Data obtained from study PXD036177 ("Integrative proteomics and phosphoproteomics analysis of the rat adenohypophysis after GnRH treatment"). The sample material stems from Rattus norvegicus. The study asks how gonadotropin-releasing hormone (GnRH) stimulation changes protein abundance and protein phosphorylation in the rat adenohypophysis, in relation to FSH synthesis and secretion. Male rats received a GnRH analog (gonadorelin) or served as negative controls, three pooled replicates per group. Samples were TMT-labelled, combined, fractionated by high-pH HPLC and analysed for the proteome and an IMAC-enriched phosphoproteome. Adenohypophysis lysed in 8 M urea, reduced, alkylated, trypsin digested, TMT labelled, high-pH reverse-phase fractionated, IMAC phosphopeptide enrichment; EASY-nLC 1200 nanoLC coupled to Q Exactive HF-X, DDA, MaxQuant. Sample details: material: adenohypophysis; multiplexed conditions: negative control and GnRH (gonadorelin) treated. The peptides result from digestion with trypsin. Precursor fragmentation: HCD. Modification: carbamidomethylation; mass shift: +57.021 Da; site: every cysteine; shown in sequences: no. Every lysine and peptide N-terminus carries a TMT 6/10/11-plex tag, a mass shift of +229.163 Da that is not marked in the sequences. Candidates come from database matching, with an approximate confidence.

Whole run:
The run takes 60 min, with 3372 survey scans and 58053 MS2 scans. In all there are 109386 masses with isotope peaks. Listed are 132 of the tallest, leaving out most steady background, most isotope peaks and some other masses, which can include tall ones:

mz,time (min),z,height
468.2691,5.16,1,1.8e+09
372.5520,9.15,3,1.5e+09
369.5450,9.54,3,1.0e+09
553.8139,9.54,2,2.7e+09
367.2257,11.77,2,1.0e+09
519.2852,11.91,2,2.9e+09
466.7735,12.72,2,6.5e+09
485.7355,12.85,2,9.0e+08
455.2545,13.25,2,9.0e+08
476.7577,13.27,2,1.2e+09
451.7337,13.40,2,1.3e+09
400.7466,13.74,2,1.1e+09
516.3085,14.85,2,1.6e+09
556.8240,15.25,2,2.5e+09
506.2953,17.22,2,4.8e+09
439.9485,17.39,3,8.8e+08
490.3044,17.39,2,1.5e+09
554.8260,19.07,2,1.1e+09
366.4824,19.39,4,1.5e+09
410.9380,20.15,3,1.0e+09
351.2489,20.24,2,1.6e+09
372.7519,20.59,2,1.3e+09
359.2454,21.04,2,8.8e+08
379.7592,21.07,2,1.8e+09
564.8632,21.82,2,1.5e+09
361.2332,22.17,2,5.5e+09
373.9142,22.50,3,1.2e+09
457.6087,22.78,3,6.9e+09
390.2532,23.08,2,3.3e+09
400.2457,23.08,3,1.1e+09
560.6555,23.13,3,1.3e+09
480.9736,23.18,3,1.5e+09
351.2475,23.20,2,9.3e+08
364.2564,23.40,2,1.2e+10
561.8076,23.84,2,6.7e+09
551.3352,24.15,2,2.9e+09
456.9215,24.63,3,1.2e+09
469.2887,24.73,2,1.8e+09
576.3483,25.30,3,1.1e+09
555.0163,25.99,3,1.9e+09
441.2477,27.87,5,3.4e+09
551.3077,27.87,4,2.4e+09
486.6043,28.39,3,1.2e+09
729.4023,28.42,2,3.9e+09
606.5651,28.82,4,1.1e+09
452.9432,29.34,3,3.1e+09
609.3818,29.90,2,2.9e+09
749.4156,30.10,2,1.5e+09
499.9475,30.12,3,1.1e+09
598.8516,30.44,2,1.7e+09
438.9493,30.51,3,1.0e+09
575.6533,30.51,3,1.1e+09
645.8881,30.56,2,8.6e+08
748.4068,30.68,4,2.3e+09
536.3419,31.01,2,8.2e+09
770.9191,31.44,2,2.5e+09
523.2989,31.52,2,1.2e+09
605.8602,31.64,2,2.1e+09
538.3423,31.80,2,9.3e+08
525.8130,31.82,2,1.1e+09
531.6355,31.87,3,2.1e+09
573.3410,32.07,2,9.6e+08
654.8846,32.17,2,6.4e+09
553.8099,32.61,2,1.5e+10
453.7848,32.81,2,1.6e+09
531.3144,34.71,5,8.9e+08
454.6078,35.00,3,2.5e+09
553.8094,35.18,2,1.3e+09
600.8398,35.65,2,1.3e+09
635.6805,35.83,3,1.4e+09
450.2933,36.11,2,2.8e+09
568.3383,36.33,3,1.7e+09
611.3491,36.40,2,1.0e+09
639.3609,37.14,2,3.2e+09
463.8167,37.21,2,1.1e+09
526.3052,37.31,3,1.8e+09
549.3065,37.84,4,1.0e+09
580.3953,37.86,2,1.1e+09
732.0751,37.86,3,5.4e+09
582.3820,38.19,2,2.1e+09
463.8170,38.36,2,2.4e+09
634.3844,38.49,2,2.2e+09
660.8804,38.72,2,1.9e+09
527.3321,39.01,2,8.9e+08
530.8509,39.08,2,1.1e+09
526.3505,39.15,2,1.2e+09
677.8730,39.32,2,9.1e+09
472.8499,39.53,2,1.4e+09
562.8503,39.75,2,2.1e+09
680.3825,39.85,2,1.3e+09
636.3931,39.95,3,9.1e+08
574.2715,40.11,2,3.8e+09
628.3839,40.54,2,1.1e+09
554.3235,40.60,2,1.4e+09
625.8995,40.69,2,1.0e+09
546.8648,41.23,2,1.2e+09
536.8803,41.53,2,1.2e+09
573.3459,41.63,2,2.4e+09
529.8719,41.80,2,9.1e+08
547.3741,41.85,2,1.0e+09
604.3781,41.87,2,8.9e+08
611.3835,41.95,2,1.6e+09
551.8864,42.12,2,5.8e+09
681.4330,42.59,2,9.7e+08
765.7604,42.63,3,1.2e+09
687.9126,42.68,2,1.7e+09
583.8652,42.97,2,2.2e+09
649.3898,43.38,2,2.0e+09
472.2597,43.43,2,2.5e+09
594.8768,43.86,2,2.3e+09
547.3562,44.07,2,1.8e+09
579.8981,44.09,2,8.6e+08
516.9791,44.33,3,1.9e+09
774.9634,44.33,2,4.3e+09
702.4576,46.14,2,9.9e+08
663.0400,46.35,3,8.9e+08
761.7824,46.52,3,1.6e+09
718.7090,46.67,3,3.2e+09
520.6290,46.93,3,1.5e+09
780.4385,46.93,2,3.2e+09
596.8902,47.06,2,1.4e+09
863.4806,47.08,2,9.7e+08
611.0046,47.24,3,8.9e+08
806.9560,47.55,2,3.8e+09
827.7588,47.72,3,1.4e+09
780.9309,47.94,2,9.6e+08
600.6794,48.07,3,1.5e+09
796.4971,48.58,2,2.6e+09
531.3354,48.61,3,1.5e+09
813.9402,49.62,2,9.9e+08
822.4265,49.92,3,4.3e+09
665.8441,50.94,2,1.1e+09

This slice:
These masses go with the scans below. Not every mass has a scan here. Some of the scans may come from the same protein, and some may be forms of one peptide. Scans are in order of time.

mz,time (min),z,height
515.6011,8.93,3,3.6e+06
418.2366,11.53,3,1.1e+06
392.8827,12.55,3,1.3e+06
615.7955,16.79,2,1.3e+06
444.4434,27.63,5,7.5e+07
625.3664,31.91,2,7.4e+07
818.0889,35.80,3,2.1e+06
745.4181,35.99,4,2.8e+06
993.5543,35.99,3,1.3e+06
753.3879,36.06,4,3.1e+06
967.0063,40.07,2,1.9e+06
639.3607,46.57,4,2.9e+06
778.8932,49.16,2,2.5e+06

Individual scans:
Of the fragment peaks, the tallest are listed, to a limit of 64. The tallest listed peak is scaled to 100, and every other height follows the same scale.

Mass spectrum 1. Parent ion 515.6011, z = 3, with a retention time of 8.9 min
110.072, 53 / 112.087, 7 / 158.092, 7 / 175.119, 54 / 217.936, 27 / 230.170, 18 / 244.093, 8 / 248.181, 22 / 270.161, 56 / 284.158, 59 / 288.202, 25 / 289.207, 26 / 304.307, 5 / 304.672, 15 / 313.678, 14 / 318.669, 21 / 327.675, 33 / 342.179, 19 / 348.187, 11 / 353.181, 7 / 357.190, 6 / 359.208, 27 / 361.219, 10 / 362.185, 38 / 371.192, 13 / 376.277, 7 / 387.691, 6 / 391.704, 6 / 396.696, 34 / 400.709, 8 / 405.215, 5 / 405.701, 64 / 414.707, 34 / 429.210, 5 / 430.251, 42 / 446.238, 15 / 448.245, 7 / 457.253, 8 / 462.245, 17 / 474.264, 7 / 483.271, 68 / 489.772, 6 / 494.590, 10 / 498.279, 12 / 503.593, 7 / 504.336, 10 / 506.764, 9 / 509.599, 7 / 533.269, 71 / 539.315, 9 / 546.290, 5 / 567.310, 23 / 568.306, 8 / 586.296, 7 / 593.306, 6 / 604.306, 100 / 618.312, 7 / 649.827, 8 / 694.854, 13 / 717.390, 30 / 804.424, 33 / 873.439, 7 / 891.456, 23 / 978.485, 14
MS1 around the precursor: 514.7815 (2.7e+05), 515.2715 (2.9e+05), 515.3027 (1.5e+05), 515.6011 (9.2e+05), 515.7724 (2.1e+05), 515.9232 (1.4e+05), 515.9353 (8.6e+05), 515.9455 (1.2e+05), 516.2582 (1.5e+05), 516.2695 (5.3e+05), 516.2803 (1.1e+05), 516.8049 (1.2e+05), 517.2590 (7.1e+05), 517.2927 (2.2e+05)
Top candidate: EAHSSSLASSPSR [secure, 99%]
Protein: RAS p21 protein activator 4 (Rasa4, D3ZQH9)
Annotated peaks:
110.072: imm H
112.087: imm R-17
158.092: y1-17
175.119: y1
230.170: cleaved tag
284.158: b3^2
318.669: b4-18^2
327.675: b4^2
342.179: y3-17
362.185: b5-18^2
371.192: b5^2
405.701: b6-18^2
414.707: b6^2
429.210: y4-17
430.251: b2
446.238: y4
462.245: b7-18^2
506.764: b8^2
509.599: p-18^3
533.269: y5
539.315: a3
567.310: b3
586.296: y6-18
604.306: y6
717.390: y7
804.424: y8
873.439: y9-18
891.456: y9
978.485: y10

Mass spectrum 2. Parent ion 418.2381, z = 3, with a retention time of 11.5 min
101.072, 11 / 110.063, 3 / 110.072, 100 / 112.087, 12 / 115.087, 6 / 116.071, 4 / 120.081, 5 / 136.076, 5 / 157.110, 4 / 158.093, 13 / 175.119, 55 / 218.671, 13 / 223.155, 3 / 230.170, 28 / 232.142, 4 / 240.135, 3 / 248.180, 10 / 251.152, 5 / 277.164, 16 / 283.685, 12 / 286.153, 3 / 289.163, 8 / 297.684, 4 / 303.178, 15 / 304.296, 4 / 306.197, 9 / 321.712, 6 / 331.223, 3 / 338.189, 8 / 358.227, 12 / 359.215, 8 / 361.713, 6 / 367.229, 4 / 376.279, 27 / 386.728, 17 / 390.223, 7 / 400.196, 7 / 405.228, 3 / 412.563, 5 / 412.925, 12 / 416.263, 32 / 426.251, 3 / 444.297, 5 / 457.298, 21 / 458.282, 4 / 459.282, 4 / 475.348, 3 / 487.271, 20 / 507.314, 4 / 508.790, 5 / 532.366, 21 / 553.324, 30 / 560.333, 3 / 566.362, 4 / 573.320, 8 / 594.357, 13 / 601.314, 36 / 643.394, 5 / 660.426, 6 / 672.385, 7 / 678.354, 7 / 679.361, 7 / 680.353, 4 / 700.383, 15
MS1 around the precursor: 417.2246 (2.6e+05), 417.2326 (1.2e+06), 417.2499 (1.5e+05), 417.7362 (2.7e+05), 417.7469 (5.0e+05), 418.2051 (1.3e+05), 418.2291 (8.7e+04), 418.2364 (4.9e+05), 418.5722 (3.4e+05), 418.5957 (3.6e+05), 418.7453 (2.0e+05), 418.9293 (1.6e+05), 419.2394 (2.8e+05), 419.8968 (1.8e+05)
Top candidate: EQNVHIQR [secure, 99%]
Protein: PTPRF interacting protein alpha 2 (Ppfia2, A0A8I6AM56)
Annotated peaks:
101.072: imm Q
110.072: imm H
112.087: imm R-17
157.110: y1-18
158.093: y1-17
175.119: y1
223.155: int(HI-28)
230.170: cleaved tag
251.152: int(HI)
277.164: y4^2
286.153: y2-17
303.178: y2
359.215: b1
412.563: p-17^3
416.263: y3
459.282: a2
487.271: b2
553.324: y4
573.320: a3
601.314: b3
672.385: a4
700.383: b4

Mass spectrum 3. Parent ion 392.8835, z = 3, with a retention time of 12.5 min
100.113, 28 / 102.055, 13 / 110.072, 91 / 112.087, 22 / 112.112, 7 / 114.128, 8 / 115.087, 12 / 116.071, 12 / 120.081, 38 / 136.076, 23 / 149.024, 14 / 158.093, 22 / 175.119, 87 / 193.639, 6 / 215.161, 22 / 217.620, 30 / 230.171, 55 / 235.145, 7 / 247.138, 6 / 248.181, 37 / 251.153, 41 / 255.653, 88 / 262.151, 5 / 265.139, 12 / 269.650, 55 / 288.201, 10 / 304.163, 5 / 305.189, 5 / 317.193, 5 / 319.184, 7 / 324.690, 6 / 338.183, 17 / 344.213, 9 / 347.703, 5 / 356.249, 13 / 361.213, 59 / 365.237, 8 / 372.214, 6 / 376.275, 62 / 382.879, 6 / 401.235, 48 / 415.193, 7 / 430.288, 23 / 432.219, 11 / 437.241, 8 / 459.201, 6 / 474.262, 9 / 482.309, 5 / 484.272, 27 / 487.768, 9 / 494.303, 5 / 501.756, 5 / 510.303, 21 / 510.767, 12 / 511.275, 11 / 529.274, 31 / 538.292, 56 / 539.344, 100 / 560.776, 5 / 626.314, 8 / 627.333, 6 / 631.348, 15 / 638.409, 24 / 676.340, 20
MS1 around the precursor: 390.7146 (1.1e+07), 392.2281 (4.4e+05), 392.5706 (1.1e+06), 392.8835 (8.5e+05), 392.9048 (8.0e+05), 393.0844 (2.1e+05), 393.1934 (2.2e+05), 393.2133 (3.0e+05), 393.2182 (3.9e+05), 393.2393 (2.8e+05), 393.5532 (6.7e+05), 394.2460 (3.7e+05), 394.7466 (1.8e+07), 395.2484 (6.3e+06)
Top candidate: RDFPQER [secure, 99%]
Protein: CCR4-NOT transcription complex, subunit 1 (Cnot1, G3V7M0)
Annotated peaks:
102.055: imm E
112.087: imm R-17
120.081: imm F
158.093: y1-17
175.119: y1
193.639: b1^2
230.171: cleaved tag
251.153: b2^2
265.139: y4^2
304.163: y2
324.690: b3^2
415.193: y3-17
432.219: y3
437.241: b5^2
484.272: b2-17
501.756: b6^2
529.274: y4
631.348: b3-17
676.340: y5

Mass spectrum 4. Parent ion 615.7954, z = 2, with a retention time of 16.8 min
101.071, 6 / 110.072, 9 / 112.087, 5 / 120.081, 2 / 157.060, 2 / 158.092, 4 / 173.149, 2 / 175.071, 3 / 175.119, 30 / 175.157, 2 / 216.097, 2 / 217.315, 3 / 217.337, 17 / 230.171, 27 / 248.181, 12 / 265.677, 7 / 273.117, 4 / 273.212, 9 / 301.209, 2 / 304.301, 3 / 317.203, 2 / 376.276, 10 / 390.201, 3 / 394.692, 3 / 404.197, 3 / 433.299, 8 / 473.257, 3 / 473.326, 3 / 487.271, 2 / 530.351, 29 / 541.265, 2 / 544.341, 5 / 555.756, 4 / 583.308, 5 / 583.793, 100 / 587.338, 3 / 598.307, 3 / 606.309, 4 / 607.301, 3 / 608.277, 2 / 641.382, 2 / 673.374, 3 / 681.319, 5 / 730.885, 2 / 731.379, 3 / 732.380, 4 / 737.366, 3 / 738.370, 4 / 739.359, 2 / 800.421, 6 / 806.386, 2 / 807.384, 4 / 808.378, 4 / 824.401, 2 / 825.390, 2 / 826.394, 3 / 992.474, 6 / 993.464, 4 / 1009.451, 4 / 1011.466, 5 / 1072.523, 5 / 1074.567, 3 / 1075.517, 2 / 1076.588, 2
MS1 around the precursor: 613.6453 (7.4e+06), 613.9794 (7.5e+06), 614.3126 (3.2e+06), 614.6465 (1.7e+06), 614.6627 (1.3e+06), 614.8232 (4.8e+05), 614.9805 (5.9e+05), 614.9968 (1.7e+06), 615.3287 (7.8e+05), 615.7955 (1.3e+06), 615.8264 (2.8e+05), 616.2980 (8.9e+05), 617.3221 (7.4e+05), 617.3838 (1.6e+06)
Top candidate: CYQM[+15.9949]IDR [probable, 85%]
Protein: Protein prune homolog 2 (rCG_47433, A6I0J1)
Annotated peaks:
101.071: imm Q
112.087: imm R-17
158.092: y1-17
175.119: y1
230.171: cleaved tag
273.117: y2-17
390.201: b1
583.793: p-64^2
681.319: b3
992.474: b6-64

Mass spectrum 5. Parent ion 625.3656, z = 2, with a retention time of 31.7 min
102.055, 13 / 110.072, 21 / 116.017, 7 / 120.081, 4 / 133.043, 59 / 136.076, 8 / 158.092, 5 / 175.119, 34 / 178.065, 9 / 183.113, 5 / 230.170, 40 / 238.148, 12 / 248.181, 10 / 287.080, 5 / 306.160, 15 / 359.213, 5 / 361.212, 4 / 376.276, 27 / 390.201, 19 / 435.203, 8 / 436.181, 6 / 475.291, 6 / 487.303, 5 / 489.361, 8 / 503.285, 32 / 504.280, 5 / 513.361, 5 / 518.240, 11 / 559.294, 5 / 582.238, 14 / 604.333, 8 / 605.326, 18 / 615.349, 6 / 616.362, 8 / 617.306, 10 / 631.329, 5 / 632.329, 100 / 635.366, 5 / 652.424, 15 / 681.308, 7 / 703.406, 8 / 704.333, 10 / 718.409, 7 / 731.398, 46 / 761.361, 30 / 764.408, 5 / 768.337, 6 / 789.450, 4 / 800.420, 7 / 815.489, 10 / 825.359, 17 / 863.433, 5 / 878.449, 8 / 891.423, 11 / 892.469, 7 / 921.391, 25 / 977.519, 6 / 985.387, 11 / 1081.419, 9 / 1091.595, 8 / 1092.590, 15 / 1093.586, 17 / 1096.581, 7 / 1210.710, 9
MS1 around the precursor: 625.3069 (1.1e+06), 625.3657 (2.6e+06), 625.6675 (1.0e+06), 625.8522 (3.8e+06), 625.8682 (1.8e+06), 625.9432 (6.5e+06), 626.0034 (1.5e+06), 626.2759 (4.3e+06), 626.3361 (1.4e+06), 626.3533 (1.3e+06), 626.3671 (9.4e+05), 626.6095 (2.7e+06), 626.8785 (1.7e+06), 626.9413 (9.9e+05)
Top candidate: MAALEEK [favoured, 70%]
Protein: PTPRF interacting protein alpha 2 (Ppfia2, A0A8I6AM56) (or a close relative), if the peptide is right
Annotated peaks:
102.055: imm E
230.170: cleaved tag
361.212: b1
376.276: y1
475.291: a3
487.303: y2-18
503.285: b3
616.362: b4

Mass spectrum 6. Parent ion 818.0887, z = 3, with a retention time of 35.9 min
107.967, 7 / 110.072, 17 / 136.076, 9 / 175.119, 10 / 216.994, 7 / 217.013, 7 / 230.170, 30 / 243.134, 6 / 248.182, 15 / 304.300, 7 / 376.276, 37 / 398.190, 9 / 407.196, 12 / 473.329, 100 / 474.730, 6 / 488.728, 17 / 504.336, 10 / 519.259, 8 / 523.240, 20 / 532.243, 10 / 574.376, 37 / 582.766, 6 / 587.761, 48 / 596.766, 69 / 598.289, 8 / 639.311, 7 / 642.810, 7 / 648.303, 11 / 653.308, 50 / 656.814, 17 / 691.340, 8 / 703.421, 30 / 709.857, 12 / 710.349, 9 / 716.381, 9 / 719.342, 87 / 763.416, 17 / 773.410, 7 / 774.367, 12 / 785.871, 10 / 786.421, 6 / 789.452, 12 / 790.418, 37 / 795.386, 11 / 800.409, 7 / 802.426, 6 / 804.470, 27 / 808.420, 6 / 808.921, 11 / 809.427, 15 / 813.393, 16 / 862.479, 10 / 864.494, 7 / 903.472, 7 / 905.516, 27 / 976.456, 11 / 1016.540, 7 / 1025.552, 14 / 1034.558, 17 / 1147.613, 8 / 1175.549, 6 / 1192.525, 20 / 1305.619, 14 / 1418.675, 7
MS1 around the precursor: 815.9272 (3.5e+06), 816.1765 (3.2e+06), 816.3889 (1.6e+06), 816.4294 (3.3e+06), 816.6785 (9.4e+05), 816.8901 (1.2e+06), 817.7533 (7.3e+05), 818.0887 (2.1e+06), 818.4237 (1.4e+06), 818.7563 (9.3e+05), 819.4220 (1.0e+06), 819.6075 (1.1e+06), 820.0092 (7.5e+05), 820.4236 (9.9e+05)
Top candidate: HCASQYSELLETTETPK [secure, 99%]
Protein: Bromodomain containing 8 (Brd8, A0A8I6ATL0)
Annotated peaks:
110.072: imm H
136.076: imm Y
230.170: cleaved tag
243.134: int(EL)
376.276: y1
398.190: b5-18^2
407.196: b5^2
473.329: y2
488.728: b6^2
523.240: b7-18^2
532.243: b7^2
574.376: y3
587.761: b8-18^2
596.766: b8^2
598.289: b3
653.308: b9^2
703.421: y4
709.857: b10^2
774.367: b11^2
795.386: b5-18
804.470: y5
813.393: b5
905.516: y6
976.456: b6
1016.540: y7-18
1034.558: y7
1192.525: b8
1305.619: b9
1418.675: b10

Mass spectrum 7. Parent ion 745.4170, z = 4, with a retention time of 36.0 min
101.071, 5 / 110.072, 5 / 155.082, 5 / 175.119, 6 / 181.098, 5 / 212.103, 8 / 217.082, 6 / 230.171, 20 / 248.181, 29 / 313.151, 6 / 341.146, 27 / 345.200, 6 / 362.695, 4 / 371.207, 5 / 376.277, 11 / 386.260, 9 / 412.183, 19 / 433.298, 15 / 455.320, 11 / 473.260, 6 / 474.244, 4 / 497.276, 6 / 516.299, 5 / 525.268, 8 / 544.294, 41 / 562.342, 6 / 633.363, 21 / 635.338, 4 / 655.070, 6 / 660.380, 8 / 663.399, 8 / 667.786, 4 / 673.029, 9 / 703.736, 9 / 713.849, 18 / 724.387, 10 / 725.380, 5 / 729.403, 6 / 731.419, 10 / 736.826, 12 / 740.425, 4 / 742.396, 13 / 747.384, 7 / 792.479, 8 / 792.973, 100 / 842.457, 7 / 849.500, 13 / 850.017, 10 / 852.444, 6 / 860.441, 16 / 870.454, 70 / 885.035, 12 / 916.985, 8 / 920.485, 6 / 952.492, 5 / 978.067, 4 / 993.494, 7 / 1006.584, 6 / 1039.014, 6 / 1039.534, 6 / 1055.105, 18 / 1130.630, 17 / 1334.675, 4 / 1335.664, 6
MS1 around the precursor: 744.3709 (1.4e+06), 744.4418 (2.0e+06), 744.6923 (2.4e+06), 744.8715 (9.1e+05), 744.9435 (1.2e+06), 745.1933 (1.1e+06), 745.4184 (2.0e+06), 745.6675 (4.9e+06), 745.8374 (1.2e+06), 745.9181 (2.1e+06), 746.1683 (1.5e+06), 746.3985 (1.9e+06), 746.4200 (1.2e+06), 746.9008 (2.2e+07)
Top candidate: ENAPTQPGGEALPKPLAGETEGK [secure, 99%]
Protein: Zinc fingers and homeoboxes protein 3 (Zhx3, Q80Z36)
Annotated peaks:
101.071: imm Q
155.082: int(PG)
212.103: int(PGG)
230.171: cleaved tag
341.146: int(PGGE)
376.277: y1
412.183: int(PGGEA)
433.298: y2
455.320: int(PK)
473.260: b2
516.299: a3
525.268: int(PGGEAL)
544.294: b3
562.342: y3
703.736: y17^3
724.387: b5-18
742.396: b5
792.973: y11^2
842.457: a6
852.444: b6-18
870.454: b6
885.035: y13^2
920.485: y7
978.067: y15^2
1006.584: y16^2
1055.105: y17^2
1130.630: y9

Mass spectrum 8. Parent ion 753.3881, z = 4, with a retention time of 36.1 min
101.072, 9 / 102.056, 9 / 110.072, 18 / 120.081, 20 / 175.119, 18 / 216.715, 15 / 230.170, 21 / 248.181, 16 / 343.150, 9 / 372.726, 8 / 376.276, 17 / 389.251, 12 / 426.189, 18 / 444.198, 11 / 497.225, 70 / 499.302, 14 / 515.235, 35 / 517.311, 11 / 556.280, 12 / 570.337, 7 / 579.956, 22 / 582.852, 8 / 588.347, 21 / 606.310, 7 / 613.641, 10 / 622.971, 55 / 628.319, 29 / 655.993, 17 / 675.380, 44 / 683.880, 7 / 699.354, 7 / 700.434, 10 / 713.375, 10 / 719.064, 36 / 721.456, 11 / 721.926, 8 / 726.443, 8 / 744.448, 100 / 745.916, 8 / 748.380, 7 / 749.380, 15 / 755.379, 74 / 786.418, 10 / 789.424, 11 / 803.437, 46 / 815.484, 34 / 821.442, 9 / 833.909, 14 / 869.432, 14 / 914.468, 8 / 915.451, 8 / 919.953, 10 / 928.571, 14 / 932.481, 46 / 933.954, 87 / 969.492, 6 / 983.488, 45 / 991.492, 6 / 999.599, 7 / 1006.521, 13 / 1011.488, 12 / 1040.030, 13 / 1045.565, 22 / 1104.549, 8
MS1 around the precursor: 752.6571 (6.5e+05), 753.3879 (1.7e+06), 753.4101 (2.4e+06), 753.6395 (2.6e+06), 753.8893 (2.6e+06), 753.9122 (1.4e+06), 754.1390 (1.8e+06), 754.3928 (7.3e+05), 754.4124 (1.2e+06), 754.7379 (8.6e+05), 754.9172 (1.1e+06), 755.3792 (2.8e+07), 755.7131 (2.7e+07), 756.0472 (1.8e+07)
Top candidate: DVGCSGLHRPQTEAEVLEQSAQTLR [secure, 99%]
Protein: RAS p21 protein activator 4 (Rasa4, D3ZQH9)
Annotated peaks:
101.072: imm Q
102.056: imm E
110.072: imm H
175.119: y1
230.170: cleaved tag
389.251: y3
499.302: y4-18
517.311: y4
556.280: b13^3
570.337: y5-18
579.956: b14^3
588.347: y5
606.310: b9^2
622.971: b15^3
628.319: y22^4
655.993: b16^3
675.380: y6
786.418: y7-17
803.437: y7
833.909: b13^2
869.432: b14^2
914.468: y8-18
915.451: y8-17
932.481: y8
933.954: b15^2
983.488: b16^2
1040.030: b17^2
1045.565: y9
1104.549: b18^2

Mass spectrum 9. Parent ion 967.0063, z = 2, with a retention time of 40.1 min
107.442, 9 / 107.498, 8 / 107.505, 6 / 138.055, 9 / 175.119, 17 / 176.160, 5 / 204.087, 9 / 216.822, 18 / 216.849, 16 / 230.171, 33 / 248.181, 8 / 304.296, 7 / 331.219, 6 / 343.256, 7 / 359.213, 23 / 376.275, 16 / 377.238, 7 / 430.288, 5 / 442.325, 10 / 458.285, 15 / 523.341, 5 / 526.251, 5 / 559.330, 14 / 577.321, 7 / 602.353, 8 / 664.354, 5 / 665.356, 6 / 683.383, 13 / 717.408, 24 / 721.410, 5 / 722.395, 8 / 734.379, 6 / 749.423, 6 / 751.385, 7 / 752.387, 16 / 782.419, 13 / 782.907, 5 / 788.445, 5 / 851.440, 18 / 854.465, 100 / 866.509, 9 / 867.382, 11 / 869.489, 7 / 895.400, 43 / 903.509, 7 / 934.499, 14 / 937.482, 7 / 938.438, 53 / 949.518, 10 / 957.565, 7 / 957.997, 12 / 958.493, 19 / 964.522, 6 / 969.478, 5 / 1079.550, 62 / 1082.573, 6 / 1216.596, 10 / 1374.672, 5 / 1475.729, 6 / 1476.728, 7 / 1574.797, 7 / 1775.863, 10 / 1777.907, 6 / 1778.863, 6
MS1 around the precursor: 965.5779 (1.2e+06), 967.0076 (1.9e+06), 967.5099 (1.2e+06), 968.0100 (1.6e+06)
Top candidate: EVTYELDHPGFQIR [secure, 99%]
Protein: CCR4-NOT transcription complex, subunit 1 (Cnot1, G3V7M0)
Annotated peaks:
175.119: y1
230.171: cleaved tag
331.219: a1
359.213: b1
430.288: a2
458.285: b2
559.330: b3
717.408: y6
722.395: b4
851.440: b5
854.465: y7
957.997: p-18^2
958.493: p-17^2
964.522: b6
969.478: y8
1079.550: b7
1082.573: y9
1216.596: b8
1374.672: y11
1475.729: y12
1476.728: y12 iso1
1574.797: y13

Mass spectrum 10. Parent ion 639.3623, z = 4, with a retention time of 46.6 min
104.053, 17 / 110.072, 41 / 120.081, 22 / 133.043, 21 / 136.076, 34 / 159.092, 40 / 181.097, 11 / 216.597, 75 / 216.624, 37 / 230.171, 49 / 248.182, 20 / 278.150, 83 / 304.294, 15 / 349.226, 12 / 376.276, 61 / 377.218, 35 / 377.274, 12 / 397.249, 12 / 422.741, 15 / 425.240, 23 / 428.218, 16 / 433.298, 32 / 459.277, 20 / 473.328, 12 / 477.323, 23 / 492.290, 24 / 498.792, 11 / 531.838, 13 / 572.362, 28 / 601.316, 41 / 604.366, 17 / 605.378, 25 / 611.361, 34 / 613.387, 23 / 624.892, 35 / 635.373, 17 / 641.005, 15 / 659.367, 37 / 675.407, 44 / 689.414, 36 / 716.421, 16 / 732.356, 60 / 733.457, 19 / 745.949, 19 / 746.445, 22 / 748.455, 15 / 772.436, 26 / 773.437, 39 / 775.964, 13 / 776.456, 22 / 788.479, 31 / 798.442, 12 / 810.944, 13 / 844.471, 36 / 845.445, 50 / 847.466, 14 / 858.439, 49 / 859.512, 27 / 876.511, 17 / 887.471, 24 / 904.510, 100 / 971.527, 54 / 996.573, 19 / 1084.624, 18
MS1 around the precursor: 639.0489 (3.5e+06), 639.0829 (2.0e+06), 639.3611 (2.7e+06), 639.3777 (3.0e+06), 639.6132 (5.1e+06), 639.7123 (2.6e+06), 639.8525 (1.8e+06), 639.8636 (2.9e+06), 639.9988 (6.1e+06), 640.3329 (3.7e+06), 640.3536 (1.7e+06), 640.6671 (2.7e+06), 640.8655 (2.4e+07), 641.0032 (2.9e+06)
Top candidate: QTISNACGTIGLIHAIANNK [secure, 99%]
Protein: Ubiquitin carboxyl-terminal hydrolase isozyme L3 (Uchl3, Q91Y78)
Annotated peaks:
110.072: imm H
133.043: imm C(cam)
230.171: cleaved tag
376.276: y1
459.277: b2
498.792: y7^2
572.362: b3
604.366: y3
675.407: y4
773.437: b5
775.964: y13^2
788.479: y5
844.471: b6
847.466: y14-17^2
859.512: y6
996.573: y7

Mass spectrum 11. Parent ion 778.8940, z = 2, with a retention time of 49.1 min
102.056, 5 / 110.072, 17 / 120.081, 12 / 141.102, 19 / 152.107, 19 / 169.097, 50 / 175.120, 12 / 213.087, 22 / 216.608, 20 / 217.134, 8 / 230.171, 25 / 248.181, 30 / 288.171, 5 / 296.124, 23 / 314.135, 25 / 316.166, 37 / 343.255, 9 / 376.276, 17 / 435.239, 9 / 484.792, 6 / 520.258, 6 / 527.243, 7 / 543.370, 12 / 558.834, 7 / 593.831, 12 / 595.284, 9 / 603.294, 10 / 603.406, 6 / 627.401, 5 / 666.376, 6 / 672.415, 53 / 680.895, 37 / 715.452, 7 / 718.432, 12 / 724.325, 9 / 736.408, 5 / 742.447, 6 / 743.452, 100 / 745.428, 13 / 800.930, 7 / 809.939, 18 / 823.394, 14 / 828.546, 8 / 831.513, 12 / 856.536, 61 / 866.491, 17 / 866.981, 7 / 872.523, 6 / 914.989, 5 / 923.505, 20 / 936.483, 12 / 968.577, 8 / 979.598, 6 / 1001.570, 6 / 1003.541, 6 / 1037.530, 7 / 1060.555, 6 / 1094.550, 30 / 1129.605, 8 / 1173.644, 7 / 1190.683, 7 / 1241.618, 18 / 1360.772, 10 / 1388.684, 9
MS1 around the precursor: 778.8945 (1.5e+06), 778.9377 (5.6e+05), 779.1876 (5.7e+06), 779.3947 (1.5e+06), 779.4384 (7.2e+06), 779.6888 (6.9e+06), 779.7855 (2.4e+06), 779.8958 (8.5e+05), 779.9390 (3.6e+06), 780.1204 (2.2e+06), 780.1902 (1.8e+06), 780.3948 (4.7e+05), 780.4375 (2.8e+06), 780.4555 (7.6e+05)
Top candidate: none found

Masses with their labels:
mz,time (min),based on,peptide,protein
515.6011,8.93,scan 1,EAHSSSLASSPSR,Rasa4
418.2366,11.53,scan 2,EQNVHIQR,Ppfia2
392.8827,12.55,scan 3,RDFPQER,Cnot1
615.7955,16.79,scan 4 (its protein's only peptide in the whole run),CYQM[+15.9949]IDR,Protein prune homolog 2 (A6I0J1) (rests on one peptide)
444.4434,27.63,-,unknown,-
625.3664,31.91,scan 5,MAALEEK (uncertain),"Ppfia2 (or a close relative), if the peptide is right"
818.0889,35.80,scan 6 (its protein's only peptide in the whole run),HCASQYSELLETTETPK,Brd8 (rests on one peptide)
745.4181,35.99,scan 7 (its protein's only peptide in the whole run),ENAPTQPGGEALPKPLAGETEGK,Zhx3 (rests on one peptide)
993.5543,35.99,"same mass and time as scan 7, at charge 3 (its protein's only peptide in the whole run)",ENAPTQPGGEALPKPLAGETEGK,Zhx3 (rests on one peptide)
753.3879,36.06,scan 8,DVGCSGLHRPQTEAEVLEQSAQTLR,Rasa4
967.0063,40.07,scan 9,EVTYELDHPGFQIR,Cnot1
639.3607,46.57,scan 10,QTISNACGTIGLIHAIANNK,Uchl3
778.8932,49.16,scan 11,unknown,-

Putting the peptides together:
- Scans 1 and 8: 2 peptides of RAS p21 protein activator 4 (Rasa4, D3ZQH9). These scans cover residues 458-482 and 847-859 of its 869 residues.
- Scans 3 and 9: 2 peptides of CCR4-NOT transcription complex, subunit 1 (Cnot1, G3V7M0). These scans cover residues 212-218 and 356-369 of its 2376 residues.